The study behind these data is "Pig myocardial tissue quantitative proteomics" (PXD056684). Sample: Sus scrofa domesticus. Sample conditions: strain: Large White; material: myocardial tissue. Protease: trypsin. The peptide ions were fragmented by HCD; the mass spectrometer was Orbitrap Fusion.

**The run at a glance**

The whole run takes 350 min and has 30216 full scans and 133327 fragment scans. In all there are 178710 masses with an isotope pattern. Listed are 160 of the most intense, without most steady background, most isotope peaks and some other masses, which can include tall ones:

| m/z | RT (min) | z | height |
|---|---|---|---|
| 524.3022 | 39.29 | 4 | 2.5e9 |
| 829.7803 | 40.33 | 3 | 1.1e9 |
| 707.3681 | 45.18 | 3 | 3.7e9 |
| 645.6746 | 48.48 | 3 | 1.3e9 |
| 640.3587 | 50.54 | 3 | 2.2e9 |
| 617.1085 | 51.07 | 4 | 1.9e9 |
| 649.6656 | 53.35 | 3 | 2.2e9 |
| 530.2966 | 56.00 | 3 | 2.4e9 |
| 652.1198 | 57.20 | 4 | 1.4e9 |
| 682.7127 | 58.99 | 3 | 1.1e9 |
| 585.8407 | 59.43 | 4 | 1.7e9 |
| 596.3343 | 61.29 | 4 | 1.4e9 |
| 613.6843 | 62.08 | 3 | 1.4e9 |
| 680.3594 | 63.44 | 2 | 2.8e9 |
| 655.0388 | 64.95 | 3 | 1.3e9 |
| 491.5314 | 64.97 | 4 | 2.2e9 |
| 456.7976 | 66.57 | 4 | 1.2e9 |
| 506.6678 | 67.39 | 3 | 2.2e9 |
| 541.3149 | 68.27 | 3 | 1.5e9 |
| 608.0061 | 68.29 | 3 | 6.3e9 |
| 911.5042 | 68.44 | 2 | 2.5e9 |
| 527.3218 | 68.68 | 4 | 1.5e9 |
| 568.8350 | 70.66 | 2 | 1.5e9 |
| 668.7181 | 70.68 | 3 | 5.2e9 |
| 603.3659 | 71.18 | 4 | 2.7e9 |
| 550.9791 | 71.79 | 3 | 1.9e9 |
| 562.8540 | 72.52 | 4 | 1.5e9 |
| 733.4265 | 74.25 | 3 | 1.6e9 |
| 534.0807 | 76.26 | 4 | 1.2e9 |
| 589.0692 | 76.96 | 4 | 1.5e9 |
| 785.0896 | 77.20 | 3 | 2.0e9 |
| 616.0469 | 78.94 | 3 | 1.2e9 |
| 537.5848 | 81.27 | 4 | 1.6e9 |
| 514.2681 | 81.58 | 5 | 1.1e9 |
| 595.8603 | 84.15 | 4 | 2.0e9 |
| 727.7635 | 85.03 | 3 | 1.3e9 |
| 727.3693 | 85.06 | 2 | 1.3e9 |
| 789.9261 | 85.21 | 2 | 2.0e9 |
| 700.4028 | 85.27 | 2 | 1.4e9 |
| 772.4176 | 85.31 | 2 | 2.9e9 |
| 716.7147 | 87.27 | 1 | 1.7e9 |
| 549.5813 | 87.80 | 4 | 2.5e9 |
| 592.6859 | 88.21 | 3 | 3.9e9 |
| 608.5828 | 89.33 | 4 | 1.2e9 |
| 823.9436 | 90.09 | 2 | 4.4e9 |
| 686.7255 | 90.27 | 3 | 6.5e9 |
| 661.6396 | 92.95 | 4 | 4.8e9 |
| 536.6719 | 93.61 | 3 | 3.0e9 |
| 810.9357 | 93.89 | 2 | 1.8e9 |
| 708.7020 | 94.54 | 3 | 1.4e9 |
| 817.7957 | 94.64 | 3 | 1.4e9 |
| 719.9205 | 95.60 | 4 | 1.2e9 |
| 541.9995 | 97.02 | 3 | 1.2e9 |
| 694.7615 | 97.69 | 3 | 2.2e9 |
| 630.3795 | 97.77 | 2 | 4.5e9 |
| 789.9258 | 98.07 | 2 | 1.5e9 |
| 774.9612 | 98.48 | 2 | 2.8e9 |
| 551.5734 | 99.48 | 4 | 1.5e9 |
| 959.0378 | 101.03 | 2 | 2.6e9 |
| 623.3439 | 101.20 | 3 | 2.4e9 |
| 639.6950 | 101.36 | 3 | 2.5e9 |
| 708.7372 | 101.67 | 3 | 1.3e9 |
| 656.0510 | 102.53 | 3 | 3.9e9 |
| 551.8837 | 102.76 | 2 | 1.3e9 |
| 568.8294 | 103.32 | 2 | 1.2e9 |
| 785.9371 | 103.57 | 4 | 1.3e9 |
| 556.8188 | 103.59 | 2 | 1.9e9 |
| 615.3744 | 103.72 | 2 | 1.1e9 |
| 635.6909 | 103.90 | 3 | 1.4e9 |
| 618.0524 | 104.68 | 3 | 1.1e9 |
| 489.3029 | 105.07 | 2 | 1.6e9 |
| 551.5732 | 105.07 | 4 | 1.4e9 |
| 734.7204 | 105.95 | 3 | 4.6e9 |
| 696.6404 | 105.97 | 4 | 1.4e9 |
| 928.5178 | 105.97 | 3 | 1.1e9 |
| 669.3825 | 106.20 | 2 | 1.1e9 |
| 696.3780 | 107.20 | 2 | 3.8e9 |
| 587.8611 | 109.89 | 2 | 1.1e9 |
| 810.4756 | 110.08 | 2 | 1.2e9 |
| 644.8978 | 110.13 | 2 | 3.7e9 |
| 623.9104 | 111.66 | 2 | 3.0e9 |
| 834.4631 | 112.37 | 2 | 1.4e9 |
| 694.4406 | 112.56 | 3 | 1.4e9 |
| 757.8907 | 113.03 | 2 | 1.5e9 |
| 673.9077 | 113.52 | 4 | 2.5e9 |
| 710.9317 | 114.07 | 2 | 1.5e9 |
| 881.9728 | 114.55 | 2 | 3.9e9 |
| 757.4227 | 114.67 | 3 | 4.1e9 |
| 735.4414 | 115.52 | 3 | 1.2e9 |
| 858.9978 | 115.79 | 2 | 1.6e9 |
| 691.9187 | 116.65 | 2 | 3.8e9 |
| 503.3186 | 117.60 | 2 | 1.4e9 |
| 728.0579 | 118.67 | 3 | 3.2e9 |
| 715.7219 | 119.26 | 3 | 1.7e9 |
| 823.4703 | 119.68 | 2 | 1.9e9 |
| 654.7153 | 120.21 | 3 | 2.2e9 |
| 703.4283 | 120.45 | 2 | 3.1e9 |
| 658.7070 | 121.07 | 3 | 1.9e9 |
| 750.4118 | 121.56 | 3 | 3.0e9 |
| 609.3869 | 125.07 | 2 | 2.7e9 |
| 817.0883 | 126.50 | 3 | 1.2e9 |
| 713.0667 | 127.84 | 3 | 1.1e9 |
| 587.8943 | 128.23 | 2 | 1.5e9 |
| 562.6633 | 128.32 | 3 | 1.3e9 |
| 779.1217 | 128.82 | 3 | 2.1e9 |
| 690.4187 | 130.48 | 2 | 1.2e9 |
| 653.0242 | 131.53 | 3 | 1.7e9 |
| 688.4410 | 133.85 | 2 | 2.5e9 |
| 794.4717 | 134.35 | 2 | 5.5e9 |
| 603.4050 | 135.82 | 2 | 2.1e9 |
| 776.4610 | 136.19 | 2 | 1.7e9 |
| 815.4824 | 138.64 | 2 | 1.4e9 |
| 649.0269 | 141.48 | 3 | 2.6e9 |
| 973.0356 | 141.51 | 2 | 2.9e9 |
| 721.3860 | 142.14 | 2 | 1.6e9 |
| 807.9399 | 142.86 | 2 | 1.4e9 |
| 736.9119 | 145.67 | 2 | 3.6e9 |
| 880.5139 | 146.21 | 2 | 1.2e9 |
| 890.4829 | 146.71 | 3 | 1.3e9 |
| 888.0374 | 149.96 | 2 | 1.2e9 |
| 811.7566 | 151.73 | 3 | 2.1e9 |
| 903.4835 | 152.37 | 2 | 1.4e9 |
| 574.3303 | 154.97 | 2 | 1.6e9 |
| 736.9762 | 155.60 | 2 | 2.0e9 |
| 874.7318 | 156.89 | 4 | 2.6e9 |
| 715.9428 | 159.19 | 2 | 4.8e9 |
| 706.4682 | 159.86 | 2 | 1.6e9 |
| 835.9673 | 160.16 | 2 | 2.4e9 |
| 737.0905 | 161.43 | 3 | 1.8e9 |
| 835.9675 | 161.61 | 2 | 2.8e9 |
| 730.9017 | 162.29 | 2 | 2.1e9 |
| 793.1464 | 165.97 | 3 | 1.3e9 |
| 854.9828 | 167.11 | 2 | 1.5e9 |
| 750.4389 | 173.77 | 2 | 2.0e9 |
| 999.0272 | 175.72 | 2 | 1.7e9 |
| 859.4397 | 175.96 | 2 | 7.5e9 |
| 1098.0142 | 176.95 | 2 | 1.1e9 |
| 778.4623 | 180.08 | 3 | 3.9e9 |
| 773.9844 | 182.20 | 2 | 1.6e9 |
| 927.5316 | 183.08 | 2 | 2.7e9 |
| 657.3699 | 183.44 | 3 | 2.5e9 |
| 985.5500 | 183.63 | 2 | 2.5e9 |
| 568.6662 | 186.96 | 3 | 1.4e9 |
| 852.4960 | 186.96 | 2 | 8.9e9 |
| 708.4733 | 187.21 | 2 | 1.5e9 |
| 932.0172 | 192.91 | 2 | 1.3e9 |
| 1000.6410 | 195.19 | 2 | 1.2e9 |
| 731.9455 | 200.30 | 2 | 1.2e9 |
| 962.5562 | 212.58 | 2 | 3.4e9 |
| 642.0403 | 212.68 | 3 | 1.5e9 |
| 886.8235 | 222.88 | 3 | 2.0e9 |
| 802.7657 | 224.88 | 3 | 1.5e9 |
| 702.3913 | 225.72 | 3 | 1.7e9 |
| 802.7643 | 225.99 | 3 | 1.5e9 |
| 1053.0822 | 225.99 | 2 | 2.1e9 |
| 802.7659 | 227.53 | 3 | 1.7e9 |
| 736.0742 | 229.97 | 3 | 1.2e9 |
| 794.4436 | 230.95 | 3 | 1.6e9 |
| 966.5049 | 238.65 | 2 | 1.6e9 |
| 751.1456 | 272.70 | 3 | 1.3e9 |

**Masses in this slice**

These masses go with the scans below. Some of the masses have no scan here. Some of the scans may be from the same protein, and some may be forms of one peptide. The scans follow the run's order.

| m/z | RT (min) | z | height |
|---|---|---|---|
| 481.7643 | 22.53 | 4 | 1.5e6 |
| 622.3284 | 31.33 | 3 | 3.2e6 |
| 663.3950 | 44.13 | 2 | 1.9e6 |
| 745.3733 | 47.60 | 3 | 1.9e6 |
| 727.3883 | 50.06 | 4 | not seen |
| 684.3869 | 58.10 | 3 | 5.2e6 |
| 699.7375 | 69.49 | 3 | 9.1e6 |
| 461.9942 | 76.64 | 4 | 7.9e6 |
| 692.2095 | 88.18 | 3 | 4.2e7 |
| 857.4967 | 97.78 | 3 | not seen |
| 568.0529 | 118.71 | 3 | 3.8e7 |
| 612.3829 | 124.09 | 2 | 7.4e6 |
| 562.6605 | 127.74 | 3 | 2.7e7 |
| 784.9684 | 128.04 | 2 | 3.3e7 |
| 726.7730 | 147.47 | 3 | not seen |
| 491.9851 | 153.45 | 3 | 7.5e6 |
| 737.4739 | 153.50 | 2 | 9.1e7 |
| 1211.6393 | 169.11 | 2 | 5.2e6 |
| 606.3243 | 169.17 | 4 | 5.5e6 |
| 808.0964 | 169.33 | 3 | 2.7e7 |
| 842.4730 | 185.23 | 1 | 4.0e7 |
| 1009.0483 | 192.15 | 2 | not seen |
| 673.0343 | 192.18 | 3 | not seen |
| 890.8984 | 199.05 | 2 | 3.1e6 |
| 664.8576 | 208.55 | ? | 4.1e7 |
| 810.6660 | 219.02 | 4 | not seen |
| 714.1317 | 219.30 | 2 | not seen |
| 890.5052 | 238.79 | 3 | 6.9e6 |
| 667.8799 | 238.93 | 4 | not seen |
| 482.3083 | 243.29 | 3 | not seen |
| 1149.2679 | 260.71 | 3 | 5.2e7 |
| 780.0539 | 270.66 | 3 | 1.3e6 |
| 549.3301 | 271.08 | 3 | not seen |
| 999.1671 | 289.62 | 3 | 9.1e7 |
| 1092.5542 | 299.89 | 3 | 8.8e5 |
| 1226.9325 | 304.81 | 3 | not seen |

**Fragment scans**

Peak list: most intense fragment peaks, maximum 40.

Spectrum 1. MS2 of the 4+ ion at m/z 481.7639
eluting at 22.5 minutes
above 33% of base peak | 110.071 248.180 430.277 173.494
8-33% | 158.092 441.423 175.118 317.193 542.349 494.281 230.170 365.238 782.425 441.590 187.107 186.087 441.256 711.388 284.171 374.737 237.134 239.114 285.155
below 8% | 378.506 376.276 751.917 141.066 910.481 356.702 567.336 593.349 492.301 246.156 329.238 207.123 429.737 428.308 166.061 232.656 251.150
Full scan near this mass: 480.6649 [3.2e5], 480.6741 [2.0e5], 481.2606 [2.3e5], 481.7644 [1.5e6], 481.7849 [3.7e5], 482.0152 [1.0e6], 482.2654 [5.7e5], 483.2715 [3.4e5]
Matches:
* (+229.16)-NAVHTYVQAGSHLAAR	confident, 99%
Protein: Catalase (CAT, O62839)
Identified fragments:
175.118	y1
246.156	y2
317.193	y3
430.277	y4
567.336	y5
284.171	y5++
711.388	y7
782.425	y8
910.481	y9
158.092	y1-NH3
237.134	int. VH
239.114	int. HT
251.150	int. HL
110.071	H immonium
230.170	cleaved tag

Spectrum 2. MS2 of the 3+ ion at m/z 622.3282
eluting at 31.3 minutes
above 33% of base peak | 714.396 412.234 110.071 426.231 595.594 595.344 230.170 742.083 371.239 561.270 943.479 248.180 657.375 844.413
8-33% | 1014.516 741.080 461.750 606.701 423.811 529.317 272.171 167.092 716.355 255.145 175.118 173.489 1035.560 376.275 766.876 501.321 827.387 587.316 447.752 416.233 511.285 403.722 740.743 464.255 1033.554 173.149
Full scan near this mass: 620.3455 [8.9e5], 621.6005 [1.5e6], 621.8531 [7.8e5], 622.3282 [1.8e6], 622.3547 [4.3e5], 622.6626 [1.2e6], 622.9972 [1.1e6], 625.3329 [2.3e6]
Matches:
* (+229.16)-EGLQGHAVQETDVPR	confident, 99%
Protein: Alpha-1-antitrypsin (SERPINA1, P50447)
Identified fragments:
175.118	y1
272.171	y2
371.239	y3
587.316	y5
716.355	y6
844.413	y7
943.479	y8
1014.516	y9
416.233	b2
529.317	b3
657.375	b4
714.396	b5
426.231	b6++
461.750	b7++
511.285	b8++
255.145	y2-NH3
827.387	y7-NH3
501.321	a3
110.071	H immonium
230.170	cleaved tag

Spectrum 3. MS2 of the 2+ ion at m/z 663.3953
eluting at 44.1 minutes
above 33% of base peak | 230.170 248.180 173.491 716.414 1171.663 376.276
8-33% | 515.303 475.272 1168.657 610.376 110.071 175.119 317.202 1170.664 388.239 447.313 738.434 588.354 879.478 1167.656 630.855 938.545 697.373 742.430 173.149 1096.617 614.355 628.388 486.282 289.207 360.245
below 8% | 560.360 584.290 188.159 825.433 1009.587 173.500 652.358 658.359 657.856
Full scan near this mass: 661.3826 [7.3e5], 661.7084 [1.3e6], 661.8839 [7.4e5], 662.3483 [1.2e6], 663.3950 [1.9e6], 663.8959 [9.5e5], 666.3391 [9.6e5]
Matches:
* (+229.16)-SASIQYAK(+229.16)	confident, 99%
Protein: ADP-ribosyl cyclase/cyclic ADP-ribose hydrolase (A0A8D0U5Z8)
Identified fragments:
376.276	y1
447.313	y2
610.376	y3
738.434	y4
938.545	y6
1009.587	y7
317.202	b1
388.239	b2
475.272	b3
588.354	b4
716.414	b5
879.478	b6
289.207	a1
360.245	a2
560.360	a4
230.170	cleaved tag

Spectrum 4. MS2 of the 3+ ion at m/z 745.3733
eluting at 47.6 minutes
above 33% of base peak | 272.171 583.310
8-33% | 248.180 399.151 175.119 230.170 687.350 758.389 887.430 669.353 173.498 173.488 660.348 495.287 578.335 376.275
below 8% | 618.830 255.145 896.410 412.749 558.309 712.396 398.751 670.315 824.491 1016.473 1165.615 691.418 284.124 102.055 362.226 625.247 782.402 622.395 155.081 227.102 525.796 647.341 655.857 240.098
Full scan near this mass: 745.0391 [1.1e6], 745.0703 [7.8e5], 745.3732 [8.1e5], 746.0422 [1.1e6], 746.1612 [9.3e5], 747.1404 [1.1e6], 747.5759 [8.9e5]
Matches: no reliable match

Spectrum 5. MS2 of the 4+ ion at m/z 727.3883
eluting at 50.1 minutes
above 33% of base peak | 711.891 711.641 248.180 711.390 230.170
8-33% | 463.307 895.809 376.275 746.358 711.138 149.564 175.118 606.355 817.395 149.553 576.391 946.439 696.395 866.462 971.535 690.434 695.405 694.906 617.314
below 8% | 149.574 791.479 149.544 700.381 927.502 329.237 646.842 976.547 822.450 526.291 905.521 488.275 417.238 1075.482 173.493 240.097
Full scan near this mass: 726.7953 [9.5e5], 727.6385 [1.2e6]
Matches: no peptide assigned

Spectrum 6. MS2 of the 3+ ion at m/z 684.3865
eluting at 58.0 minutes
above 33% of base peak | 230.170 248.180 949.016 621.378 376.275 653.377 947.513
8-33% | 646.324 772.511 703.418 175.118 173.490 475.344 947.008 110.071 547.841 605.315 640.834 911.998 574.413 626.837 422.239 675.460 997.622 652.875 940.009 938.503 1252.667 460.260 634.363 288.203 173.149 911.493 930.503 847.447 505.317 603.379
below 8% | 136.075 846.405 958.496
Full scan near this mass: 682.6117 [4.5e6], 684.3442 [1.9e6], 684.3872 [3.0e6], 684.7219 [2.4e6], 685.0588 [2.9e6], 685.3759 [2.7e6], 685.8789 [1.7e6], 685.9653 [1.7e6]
Matches:
* (+229.16)-TEADAEK(+229.16)TLEEK(+229.16)	confident, 99%
Protein: Nucleolin (A0A480E602)
Identified fragments:
376.275	y1
505.317	y2
634.363	y3
603.379	y6++
703.418	y8++
460.260	b2
646.324	b4
846.405	b6
230.170	cleaved tag
Another precursor seems to contribute: (+229.16)-C(+57.02)REPVSPPGAPTVVK(+229.16), 3+, precursor 684.73. Ions: y2 475.344, y3 574.413, y4 675.460, y5 772.511, b6 958.496, y8 997.622

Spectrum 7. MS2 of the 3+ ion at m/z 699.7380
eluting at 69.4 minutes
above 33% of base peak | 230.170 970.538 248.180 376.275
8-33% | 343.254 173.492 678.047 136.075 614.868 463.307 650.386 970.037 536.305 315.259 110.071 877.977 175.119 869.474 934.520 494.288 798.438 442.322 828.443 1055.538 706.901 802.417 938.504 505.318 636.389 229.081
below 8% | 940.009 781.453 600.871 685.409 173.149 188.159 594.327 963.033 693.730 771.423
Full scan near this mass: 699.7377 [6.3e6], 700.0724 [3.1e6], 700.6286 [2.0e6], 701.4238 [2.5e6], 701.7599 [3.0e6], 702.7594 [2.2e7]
Matches:
* (+229.16)-LVNEK(+229.16)GEAVYC(+57.02)K(+229.16)	confident, 99%
Protein: Catalase (CAT, O62839)
Identified fragments:
376.275	y1
536.305	y2
798.438	y4
869.474	y5
1055.538	y7
706.901	y8++
771.423	y9++
828.443	y10++
877.977	y11++
343.254	b1
442.322	b2
685.409	b4
614.868	b7++
650.386	b8++
781.453	b10++
315.259	a1
693.730	precursor-H2O+++
136.075	Y immonium
230.170	cleaved tag

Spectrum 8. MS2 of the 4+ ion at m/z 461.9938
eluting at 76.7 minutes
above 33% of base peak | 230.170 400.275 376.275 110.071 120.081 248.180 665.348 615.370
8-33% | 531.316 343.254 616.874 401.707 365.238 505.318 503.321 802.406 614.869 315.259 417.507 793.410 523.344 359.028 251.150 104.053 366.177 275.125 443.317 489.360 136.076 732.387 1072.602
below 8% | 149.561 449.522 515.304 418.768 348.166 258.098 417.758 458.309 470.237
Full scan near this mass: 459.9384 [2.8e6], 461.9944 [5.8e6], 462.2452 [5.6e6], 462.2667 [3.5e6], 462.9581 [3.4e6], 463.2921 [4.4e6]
Matches:
* (+229.16)-LGMFDLHHC(+57.02)EK(+229.16)	confident, 99%
Protein: a variant or close relative of Alpha-1-antitrypsin (SERPINA1, P50447)
Identified fragments:
376.275	y1
505.318	y2
665.348	y3
802.406	y4
401.707	y4++
470.237	y5++
343.254	b1
400.275	b2
531.316	b3
793.410	b5
315.259	a1
503.321	a3
251.150	int. LH
275.125	int. HH
366.177	int. DLH
104.053	M immonium
110.071	H immonium
120.081	F immonium
230.170	cleaved tag

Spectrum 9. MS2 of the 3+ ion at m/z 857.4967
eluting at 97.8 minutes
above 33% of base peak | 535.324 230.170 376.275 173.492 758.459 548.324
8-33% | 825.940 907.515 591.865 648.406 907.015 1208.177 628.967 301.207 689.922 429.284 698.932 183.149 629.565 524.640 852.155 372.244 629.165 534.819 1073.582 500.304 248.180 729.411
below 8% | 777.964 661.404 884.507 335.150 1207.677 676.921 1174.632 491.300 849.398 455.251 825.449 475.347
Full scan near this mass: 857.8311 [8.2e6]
Matches:
* (+229.16)-AAQK(+229.16)PDILTTGSGNPIGDK(+229.16)	confident, 99%
Protein: Catalase (CAT, O62839)
Identified fragments:
376.275	y1
491.300	y2
548.324	y3
661.404	y4
758.459	y5
1073.582	y9
1174.632	y10
301.207	b1
372.244	b2
500.304	b3
429.284	b4++
535.324	b6++
591.865	b7++
648.406	b8++
698.932	b9++
777.964	b11++
907.015	b14++
689.922	b9-H2O++
230.170	cleaved tag
907.515	b14++ iso1

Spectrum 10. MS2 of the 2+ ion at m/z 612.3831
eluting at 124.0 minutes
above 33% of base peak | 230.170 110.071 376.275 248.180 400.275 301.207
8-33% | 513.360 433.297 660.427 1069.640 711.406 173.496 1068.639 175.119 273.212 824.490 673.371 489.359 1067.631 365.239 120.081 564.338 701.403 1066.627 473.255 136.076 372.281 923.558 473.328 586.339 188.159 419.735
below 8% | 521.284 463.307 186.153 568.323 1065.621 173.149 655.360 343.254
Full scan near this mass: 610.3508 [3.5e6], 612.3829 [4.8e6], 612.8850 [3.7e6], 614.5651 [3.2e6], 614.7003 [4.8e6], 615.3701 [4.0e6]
Matches:
* (+229.16)-AVLFMGK(+229.16)	confident, 99%
Protein: Alpha-1-antitrypsin (SERPINA1, P50447)
Identified fragments:
376.275	y1
433.297	y2
564.338	y3
711.406	y4
824.490	y5
923.558	y6
301.207	b1
400.275	b2
513.360	b3
660.427	b4
273.212	a1
372.281	a2
120.081	F immonium
230.170	cleaved tag

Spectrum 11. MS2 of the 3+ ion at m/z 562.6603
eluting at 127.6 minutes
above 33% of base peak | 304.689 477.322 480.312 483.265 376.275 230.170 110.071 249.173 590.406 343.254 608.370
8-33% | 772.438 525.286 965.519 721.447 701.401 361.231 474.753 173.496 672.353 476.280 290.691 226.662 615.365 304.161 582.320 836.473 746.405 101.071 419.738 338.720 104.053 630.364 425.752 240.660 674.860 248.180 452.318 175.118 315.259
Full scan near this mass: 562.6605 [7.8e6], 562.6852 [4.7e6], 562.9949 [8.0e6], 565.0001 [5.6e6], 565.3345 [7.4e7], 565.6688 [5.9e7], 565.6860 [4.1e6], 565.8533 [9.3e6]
Matches:
* (+229.16)-LHQLEDMLTK(+229.16)	confident, 99%
Protein: Alpha-1-antitrypsin (SERPINA1, P50447)
Identified fragments:
376.275	y1
477.322	y2
590.406	y3
836.473	y5
343.254	b1
480.312	b2
240.660	b2++
608.370	b3
304.689	b3++
721.447	b4
361.231	b4++
425.752	b5++
965.519	b6
483.265	b6++
474.753	b6-NH3++
315.259	a1
452.318	a2
101.071	Q immonium
104.053	M immonium
110.071	H immonium
230.170	cleaved tag

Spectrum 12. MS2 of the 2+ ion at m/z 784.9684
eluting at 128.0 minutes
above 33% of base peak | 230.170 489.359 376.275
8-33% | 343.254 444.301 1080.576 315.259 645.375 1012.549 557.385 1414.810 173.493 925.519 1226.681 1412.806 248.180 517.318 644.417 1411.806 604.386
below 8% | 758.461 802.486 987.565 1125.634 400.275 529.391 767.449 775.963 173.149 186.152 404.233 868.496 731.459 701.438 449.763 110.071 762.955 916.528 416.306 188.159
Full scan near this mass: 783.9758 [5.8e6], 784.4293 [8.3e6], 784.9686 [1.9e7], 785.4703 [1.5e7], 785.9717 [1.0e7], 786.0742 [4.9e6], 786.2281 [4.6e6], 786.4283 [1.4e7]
Matches:
* (+229.16)-LTISGTYDLK(+229.16)	confident, 99%
Protein: Alpha-1-antitrypsin (SERPINA1, P50447)
Identified fragments:
376.275	y1
489.359	y2
604.386	y3
767.449	y4
868.496	y5
925.519	y6
1012.549	y7
1125.634	y8
1226.681	y9
343.254	b1
444.301	b2
557.385	b3
644.417	b4
701.438	b5
802.486	b6
1080.576	b8
315.259	a1
416.306	a2
529.391	a3
775.963	precursor-H2O++
230.170	cleaved tag
Another precursor seems to contribute: (+229.16)-SSIQITGALEDQM(+15.99)NQLK(+229.16), 3+, precursor 784.09. Ions: b2 404.233, b3 517.318, b4 645.375, y4 731.459, b5 758.461, b7 916.528, b8 987.565

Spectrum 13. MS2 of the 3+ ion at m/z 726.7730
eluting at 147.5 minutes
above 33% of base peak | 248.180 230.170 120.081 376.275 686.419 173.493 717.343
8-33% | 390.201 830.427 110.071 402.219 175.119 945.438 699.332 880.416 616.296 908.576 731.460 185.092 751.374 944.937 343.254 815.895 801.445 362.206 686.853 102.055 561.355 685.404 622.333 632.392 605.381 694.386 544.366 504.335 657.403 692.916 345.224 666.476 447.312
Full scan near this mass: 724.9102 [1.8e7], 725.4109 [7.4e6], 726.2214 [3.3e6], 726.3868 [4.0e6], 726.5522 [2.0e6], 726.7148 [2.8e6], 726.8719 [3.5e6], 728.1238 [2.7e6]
Matches:
* (+229.16)-LPILNQPTNQVVANAK(+229.16)	confident, 99%
Protein: Perilipin-2 (PLIN2, Q4PLW0)
Identified fragments:
376.275	y1
447.312	y2
561.355	y3
632.392	y4
731.460	y5
343.254	b1
666.476	b4
908.576	b6
230.170	cleaved tag

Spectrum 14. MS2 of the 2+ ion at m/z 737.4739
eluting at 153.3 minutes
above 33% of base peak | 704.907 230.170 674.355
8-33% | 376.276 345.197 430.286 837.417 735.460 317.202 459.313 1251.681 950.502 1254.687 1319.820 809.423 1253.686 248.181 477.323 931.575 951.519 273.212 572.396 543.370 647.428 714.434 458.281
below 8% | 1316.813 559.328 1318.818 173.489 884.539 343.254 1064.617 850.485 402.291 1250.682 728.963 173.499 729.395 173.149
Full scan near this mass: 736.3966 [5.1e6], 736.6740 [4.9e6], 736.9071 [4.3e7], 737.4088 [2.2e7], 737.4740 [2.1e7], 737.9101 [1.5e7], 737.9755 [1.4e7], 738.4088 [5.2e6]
Matches:
* (+229.16)-SLLGNLGITK(+229.16)	confident, 99%
Protein: Alpha-1-antitrypsin (SERPINA1, P50447)
Identified fragments:
376.276	y1
477.323	y2
647.428	y4
931.575	y7
317.202	b1
430.286	b2
543.370	b3
714.434	b5
884.539	b7
459.313	y2-H2O
572.396	y3-H2O
402.291	a2
728.963	precursor-NH3++
230.170	cleaved tag

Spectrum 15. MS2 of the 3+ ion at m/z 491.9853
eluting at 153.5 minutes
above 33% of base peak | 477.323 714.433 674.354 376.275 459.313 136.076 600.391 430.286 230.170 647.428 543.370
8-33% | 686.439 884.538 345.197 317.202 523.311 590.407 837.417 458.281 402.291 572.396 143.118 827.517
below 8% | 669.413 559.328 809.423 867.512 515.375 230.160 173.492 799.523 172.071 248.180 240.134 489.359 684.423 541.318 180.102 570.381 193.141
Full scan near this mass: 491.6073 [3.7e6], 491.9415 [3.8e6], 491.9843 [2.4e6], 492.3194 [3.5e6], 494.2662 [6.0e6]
The same neutral mass as scan 14, in a different charge state and at about the same time. Recurring here: scan 14's b1, b2, b3, b5, b7, y1, y2 and y4.
Matches:
* (+229.16)-SLLGNLGITK(+229.16)	confident, 99%
Protein: Alpha-1-antitrypsin (SERPINA1, P50447)
Identified fragments:
376.275	y1
477.323	y2
590.407	y3
647.428	y4
317.202	b1
430.286	b2
543.370	b3
600.391	b4
714.433	b5
827.517	b6
884.538	b7
459.313	y2-H2O
230.160	y2-H2O++
572.396	y3-H2O
867.512	b7-NH3
402.291	a2
515.375	a3
686.439	a5
799.523	a6
172.071	int. GN
230.170	cleaved tag

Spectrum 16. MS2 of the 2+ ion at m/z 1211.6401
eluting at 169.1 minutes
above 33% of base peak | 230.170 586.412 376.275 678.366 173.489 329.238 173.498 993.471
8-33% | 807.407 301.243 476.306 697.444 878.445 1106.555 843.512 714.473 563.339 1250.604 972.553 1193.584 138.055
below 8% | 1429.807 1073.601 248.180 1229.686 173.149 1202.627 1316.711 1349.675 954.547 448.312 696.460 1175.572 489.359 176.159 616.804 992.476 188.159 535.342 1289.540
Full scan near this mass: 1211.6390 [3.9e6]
Matches:
* (+229.16)-VFSDEADLSGVTEEQPLK(+229.16)	confident, 99%
Protein: Alpha-1-antitrypsin (SERPINA1, P50447)
Identified fragments:
376.275	y1
489.359	y2
586.412	y3
714.473	y4
843.512	y5
972.553	y6
1073.601	y7
1229.686	y9
1429.807	y11
329.238	b1
476.306	b2
563.339	b3
678.366	b4
807.407	b5
878.445	b6
993.471	b7
1106.555	b8
1193.584	b9
1250.604	b10
1349.675	b11
696.460	y4-H2O
697.444	y4-NH3
954.547	y6-H2O
1175.572	b9-H2O
301.243	a1
448.312	a2
535.342	a3
1202.627	precursor-H2O++
230.170	cleaved tag

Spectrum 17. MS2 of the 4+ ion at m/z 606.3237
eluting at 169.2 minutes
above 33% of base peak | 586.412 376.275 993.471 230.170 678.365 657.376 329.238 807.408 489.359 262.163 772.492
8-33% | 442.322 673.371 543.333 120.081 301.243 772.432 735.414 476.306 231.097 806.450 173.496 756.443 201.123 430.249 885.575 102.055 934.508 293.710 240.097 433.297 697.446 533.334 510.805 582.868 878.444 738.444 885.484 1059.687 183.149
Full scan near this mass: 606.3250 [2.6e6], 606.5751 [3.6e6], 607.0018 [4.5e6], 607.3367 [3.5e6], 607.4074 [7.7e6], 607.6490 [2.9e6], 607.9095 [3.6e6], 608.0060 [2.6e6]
The same neutral mass as scan 16, at another charge and at about the same time. Shared peaks include that scan's b2, b4, b5, b6, b7, y1, y2 and y3.
Matches:
* (+229.16)-VFSDEADLSGVTEEQPLK(+229.16)	confident, 99%
Protein: Alpha-1-antitrypsin (SERPINA1, P50447)
Identified fragments:
376.275	y1
489.359	y2
586.412	y3
293.710	y3++
329.238	b1
476.306	b2
678.365	b4
807.408	b5
878.444	b6
993.471	b7
697.446	y4-NH3
301.243	a1
201.123	int. LS
231.097	int. TE
102.055	E immonium
120.081	F immonium
230.170	cleaved tag
Another precursor seems to contribute: (+229.16)-EAINVEQAFQTIAR, 3+, precursor 607.00. Ions: b2 430.249, b3 543.333, b4 657.376, y6 735.414, b5 756.443, y7 806.450, b6 885.484, y8 934.508

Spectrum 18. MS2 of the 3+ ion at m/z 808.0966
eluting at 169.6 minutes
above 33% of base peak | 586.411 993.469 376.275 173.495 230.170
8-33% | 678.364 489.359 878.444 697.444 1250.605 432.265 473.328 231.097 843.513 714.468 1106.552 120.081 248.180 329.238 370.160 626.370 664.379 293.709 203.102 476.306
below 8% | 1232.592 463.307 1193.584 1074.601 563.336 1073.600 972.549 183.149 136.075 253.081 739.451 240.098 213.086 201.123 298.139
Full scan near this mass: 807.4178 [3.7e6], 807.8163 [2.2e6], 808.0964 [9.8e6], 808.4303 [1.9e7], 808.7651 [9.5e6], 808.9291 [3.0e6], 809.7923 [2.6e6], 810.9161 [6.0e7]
Same neutral mass as scan 17, at another charge and at about the same time. The peaks in common include scan 17's b2, b4, b6, b7, y1, y2, y3 and y3++.
Matches:
* (+229.16)-VFSDEADLSGVTEEQPLK(+229.16)	confident, 99%
Protein: Alpha-1-antitrypsin (SERPINA1, P50447)
Identified fragments:
376.275	y1
489.359	y2
586.411	y3
293.709	y3++
714.468	y4
843.513	y5
972.549	y6
1073.600	y7
329.238	b1
476.306	b2
563.336	b3
678.364	b4
878.444	b6
993.469	b7
1106.552	b8
1193.584	b9
1250.605	b10
697.444	y4-NH3
1232.592	b10-H2O
201.123	int. LS
203.102	int. TE-CO
213.086	int. TE-H2O
231.097	int. TE
120.081	F immonium
230.170	cleaved tag
1074.601	y7 iso1

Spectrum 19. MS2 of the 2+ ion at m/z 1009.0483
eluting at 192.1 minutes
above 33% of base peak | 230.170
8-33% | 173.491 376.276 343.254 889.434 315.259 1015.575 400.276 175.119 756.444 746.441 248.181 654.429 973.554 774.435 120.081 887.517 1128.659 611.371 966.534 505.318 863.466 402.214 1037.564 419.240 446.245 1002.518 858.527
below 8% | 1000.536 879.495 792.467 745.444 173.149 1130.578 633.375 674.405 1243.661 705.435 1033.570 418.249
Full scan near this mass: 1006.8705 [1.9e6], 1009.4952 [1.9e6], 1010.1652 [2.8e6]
Matches:
* (+229.16)-LGPNYLQIPVNC(+57.02)PFR	confident, 99%
Protein: a variant or close relative of Catalase (CAT, O62839)
Identified fragments:
175.119	y1
419.240	y3
889.434	y7
1002.518	y8
1130.578	y9
1243.661	y10
343.254	b1
400.276	b2
611.371	b4
774.435	b5
887.517	b6
1015.575	b7
1128.659	b8
402.214	y3-NH3
315.259	a1
746.441	a5
1000.536	precursor-NH3++
120.081	F immonium
230.170	cleaved tag

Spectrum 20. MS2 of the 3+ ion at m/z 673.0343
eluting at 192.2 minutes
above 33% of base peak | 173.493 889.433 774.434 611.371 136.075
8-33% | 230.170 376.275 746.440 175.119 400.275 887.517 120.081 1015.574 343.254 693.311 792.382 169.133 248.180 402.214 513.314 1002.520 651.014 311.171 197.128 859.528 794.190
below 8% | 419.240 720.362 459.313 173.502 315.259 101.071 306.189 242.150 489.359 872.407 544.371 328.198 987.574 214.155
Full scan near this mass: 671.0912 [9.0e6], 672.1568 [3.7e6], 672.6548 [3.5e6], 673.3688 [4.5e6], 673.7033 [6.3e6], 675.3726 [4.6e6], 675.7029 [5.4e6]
Same neutral mass as scan 19, at another charge and at about the same time. Shared peaks include scan 19's b4, b5, b6, b7, y1, y3, y7 and y8.
Matches:
* (+229.16)-LGPNYLQIPVNC(+57.02)PFR	confident, 99%
Protein: a variant or close relative of Catalase (CAT, O62839)
Identified fragments:
175.119	y1
419.240	y3
693.311	y5
792.382	y6
889.433	y7
1002.520	y8
343.254	b1
400.275	b2
611.371	b4
774.434	b5
887.517	b6
1015.574	b7
402.214	y3-NH3
872.407	y7-NH3
315.259	a1
746.440	a5
859.528	a6
169.133	int. PV-CO
197.128	int. PV
214.155	int. LQ-CO
242.150	int. LQ
311.171	int. PVN
101.071	Q immonium
120.081	F immonium
136.075	Y immonium
230.170	cleaved tag

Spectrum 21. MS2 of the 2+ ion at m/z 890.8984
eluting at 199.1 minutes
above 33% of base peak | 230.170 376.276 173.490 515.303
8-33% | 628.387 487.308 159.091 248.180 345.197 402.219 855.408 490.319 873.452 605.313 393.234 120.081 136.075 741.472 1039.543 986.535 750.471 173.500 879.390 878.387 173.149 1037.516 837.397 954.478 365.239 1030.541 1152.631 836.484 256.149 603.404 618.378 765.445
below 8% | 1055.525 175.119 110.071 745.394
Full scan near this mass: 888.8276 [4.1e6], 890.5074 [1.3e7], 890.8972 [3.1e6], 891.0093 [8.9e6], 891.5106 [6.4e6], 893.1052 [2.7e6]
Matches:
* (+229.16)-YPDYSVTWADDGY	probable, 90%
Protein: 14 kDa phosphohistidine phosphatase (PHPT1, P59083)
Identified fragments:
393.234	b1
605.313	b3
855.408	b5
954.478	b6
1055.525	b7
837.397	b5-H2O
1037.516	b7-H2O
365.239	a1
136.075	Y immonium
159.091	W immonium
230.170	cleaved tag
Another precursor seems to contribute: (+229.16)-DGIILC(+57.02)EFINK(+229.16), 2+, precursor 890.51. Ions: y1 376.276, b2 402.219, y2 490.319, b3 515.303, y3 603.404, b4 628.387, b5 741.472, y4 750.471, b7 1030.541, y6 1039.543, y7 1152.631

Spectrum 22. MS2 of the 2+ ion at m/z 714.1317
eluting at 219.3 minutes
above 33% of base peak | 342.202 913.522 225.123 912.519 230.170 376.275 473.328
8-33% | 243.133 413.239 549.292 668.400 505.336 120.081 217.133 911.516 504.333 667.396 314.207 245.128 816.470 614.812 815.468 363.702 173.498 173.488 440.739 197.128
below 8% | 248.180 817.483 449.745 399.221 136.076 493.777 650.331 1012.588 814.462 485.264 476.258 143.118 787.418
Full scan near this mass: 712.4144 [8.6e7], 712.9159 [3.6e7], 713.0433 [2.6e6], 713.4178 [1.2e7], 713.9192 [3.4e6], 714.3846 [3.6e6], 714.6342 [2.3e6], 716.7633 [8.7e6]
Matches: unidentified

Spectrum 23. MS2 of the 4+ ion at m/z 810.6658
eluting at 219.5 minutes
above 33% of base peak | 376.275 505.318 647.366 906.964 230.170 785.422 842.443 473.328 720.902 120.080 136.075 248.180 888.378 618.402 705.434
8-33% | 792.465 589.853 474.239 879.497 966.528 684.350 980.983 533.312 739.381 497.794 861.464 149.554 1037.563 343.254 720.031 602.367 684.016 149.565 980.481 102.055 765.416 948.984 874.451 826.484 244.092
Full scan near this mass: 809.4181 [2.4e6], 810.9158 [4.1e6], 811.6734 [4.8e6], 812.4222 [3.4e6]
Matches: no confident match

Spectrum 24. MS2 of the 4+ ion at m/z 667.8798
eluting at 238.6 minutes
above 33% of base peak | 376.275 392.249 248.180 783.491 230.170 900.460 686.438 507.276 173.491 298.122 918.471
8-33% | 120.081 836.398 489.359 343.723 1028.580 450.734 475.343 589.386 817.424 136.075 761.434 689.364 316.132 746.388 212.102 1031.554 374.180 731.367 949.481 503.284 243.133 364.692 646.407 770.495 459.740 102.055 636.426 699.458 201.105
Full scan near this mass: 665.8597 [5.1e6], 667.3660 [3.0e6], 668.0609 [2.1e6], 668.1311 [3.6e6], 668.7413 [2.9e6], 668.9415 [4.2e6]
Matches:
* (+229.16)-GTEATGATILEAIPMSIPPNVK(+229.16)	probable, 90%
Protein: Alpha-1-antitrypsin (SERPINA1, P50447)
Identified fragments:
376.275	y1
475.343	y2
589.386	y3
686.438	y4
343.723	y4++
783.491	y5
392.249	y5++
689.364	b5
746.388	b6
817.424	b7
918.471	b8
1031.554	b9
900.460	b8-H2O
212.102	int. PN
243.133	int. LE
298.122	int. PMS-H2O
316.132	int. PMS
102.055	E immonium
230.170	cleaved tag

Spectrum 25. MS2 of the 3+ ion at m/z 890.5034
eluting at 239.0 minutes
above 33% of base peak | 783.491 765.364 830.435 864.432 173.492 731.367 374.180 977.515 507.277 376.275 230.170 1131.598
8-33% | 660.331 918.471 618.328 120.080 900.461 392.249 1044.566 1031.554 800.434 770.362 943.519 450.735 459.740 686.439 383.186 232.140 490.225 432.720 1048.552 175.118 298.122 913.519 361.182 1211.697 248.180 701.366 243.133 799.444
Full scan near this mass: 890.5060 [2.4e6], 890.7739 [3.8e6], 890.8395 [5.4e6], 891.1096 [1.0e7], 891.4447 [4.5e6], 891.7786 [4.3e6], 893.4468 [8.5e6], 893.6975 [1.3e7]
Matches:
* (+229.16)-GTEATGATILEAIPMSIPPNVK(+229.16) at M+1	probable, 90%
Protein: Alpha-1-antitrypsin (SERPINA1, P50447)
Identified fragments:
376.275	y1
686.439	y4
783.491	y5
392.249	y5++
1211.697	y9
918.471	b8
1031.554	b9
900.461	b8-H2O
230.170	cleaved tag

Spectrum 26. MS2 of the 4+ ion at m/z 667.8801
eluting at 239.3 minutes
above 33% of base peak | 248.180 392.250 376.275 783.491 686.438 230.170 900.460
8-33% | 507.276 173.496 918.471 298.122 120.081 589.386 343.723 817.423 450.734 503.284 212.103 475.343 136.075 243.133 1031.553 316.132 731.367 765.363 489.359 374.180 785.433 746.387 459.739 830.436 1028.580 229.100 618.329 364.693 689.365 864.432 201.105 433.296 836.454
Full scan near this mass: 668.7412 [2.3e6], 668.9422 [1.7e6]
Same precursor as scan 24. The peaks in common include scan 24's b9, y1, y2, y3, y4, y4++, y5 and y5++.
Matches:
* (+229.16)-GTEATGATILEAIPMSIPPNVK(+229.16)	probable, 90%
Protein: Alpha-1-antitrypsin (SERPINA1, P50447)
Identified fragments:
376.275	y1
475.343	y2
589.386	y3
686.438	y4
343.723	y4++
783.491	y5
392.250	y5++
689.365	b5
746.387	b6
817.423	b7
918.471	b8
1031.553	b9
900.460	b8-H2O
201.105	int. PM-CO
212.103	int. PN
229.100	int. PM
243.133	int. LE
298.122	int. PMS-H2O
316.132	int. PMS
230.170	cleaved tag

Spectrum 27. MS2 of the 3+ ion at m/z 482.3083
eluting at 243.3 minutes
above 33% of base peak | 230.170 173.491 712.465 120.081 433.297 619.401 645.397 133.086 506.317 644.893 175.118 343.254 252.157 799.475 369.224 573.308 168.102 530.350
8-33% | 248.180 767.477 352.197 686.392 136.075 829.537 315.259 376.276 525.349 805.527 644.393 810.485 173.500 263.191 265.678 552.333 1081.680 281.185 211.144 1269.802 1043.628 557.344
Matches: not identified

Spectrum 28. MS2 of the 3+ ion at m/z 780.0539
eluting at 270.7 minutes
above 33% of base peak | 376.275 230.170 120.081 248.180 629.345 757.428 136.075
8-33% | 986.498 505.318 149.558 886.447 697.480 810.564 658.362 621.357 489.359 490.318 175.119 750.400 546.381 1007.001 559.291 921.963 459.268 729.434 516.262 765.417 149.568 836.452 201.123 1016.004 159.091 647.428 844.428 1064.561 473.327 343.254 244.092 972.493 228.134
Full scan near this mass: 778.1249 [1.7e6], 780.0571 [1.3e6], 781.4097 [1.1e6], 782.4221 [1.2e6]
Matches:
* (+229.16)-DGNLIEDFVFDGGVGDIGNR	probable, 90%
Protein: L-2-hydroxyglutarate dehydrogenase, mitochondrial (L2HGDH, A0A8D0Y2N7)
Identified fragments:
175.119	y1
459.268	y4
844.428	y9
516.262	b3
629.345	b4
986.498	b7
120.081	F immonium
230.170	cleaved tag

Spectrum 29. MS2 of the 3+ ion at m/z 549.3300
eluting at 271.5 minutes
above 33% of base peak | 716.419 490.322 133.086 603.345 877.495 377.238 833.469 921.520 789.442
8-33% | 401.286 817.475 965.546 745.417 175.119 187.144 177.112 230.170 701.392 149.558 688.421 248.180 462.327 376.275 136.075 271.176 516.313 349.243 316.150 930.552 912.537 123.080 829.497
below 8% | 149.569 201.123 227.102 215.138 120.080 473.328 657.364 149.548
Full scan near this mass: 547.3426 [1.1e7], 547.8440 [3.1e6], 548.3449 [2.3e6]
Matches:
* (+229.16)-FIPEITISDILR	confident, 99%
Protein: L-2-hydroxyglutarate dehydrogenase, mitochondrial (L2HGDH, A0A8D0Y2N7)
Identified fragments:
175.119	y1
401.286	y3
516.313	y4
603.345	y5
817.475	y7
377.238	b1
490.322	b2
716.419	b4
829.497	b5
930.552	b6
271.176	y2-NH3
912.537	b6-H2O
349.243	a1
462.327	a2
688.421	a4
187.144	int. IT-CO
201.123	int. IS
215.138	int. IT
227.102	int. PE
316.150	int. ISD
120.080	F immonium
230.170	cleaved tag

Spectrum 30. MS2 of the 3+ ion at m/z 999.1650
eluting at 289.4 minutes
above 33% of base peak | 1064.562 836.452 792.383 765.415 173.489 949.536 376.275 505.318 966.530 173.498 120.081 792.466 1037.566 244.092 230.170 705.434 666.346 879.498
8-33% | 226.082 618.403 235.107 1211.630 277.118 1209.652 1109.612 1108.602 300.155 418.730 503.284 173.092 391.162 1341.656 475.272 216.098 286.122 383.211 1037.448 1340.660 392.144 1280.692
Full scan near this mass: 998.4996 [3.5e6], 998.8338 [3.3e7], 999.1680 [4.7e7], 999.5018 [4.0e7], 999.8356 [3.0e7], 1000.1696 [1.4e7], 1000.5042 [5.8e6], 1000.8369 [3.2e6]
Matches: no peptide assigned

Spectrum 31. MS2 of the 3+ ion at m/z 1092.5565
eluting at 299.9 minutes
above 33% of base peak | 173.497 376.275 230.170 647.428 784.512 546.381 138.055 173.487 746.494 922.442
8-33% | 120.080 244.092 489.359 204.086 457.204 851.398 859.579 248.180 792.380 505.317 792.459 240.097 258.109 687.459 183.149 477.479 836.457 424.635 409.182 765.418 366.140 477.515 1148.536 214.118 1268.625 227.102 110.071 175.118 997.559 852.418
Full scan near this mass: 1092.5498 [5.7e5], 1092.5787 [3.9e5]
Matches: no confident match

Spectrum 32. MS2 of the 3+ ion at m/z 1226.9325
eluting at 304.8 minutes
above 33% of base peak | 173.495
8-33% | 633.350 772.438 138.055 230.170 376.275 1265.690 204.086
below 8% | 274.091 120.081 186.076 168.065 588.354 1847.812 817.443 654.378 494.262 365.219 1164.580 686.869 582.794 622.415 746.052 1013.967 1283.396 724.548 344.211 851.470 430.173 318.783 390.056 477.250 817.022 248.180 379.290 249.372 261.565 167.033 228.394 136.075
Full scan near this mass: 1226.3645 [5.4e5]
Matches:
* (+229.16)-NPVNYFAEVEQMAFDPSNMPPGIEPSPDK(+229.16)	probable, 90%
Protein: Catalase (CAT, O62839)
Identified fragments:
376.275	y1
588.354	y3
772.438	y5
1265.690	y10
633.350	y10++
344.211	b1
654.378	b4
817.443	b5
1164.580	b8
365.219	int. PPGI
430.173	int. PSNM
494.262	int. PPGIE
120.081	F immonium
136.075	Y immonium
230.170	cleaved tag

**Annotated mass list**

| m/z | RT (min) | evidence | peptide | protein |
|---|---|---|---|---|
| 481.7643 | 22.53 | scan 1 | (+229.16)-NAVHTYVQAGSHLAAR | CAT |
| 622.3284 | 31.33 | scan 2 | (+229.16)-EGLQGHAVQETDVPR | SERPINA1 |
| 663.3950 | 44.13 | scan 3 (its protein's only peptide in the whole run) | (+229.16)-SASIQYAK(+229.16) | ADP-ribosyl cyclase/cyclic ADP-ribose hydrolase (A0A8D0U5Z8) (rests on one peptide) |
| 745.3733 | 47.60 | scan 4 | unlabelled | - |
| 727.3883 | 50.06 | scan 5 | unlabelled | - |
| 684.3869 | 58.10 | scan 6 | (+229.16)-TEADAEK(+229.16)TLEEK(+229.16) | Nucleolin (A0A480E602) |
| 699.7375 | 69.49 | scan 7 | (+229.16)-LVNEK(+229.16)GEAVYC(+57.02)K(+229.16) | CAT |
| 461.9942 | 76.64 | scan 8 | (+229.16)-LGMFDLHHC(+57.02)EK(+229.16) | a variant or close relative of SERPINA1 |
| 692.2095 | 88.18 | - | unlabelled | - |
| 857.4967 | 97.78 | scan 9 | (+229.16)-AAQK(+229.16)PDILTTGSGNPIGDK(+229.16) | CAT |
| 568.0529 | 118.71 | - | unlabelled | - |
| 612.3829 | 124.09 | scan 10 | (+229.16)-AVLFMGK(+229.16) | SERPINA1 |
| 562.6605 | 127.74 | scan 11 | (+229.16)-LHQLEDMLTK(+229.16) | SERPINA1 |
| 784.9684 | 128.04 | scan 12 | (+229.16)-LTISGTYDLK(+229.16) | SERPINA1 |
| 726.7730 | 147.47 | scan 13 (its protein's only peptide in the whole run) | (+229.16)-LPILNQPTNQVVANAK(+229.16) | PLIN2 (rests on one peptide) |
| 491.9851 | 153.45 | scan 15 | (+229.16)-SLLGNLGITK(+229.16) | SERPINA1 |
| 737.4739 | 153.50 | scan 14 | (+229.16)-SLLGNLGITK(+229.16) | SERPINA1 |
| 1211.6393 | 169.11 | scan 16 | (+229.16)-VFSDEADLSGVTEEQPLK(+229.16) | SERPINA1 |
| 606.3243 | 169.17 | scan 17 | (+229.16)-VFSDEADLSGVTEEQPLK(+229.16) | SERPINA1 |
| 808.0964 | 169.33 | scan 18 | (+229.16)-VFSDEADLSGVTEEQPLK(+229.16) | SERPINA1 |
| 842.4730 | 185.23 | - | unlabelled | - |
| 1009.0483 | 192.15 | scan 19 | (+229.16)-LGPNYLQIPVNC(+57.02)PFR | a variant or close relative of CAT |
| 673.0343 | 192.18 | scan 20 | (+229.16)-LGPNYLQIPVNC(+57.02)PFR | a variant or close relative of CAT |
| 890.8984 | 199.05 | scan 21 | (+229.16)-YPDYSVTWADDGY | PHPT1 |
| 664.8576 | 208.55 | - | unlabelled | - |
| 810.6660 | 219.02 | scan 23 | unlabelled | - |
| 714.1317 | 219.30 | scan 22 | unlabelled | - |
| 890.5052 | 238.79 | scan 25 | (+229.16)-GTEATGATILEAIPMSIPPNVK(+229.16) at M+1 | SERPINA1 |
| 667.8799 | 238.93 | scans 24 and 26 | (+229.16)-GTEATGATILEAIPMSIPPNVK(+229.16) | SERPINA1 |
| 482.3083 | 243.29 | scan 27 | unlabelled | - |
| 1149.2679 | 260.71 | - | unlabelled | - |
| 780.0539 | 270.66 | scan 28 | (+229.16)-DGNLIEDFVFDGGVGDIGNR | L2HGDH |
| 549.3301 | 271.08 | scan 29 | (+229.16)-FIPEITISDILR | L2HGDH |
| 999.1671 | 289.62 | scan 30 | unlabelled | - |
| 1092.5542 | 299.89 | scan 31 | unlabelled | - |
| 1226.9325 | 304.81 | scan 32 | (+229.16)-NPVNYFAEVEQMAFDPSNMPPGIEPSPDK(+229.16) | CAT |

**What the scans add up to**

- Scans 1, 7, 9, 19, 20 and 32: 5 peptides of Catalase (CAT, O62839) or of its close relatives.
- Scans 2, 8, 10, 11, 12, 14, 15, 16, 17, 18, 24, 25 and 26: 8 peptides of Alpha-1-antitrypsin (SERPINA1, P50447) or of its close relatives.
- Scans 28 and 29: 2 peptides of L-2-hydroxyglutarate dehydrogenase, mitochondrial (L2HGDH, A0A8D0Y2N7). These scans cover residues 388-399 and 412-431 of its 463 residues.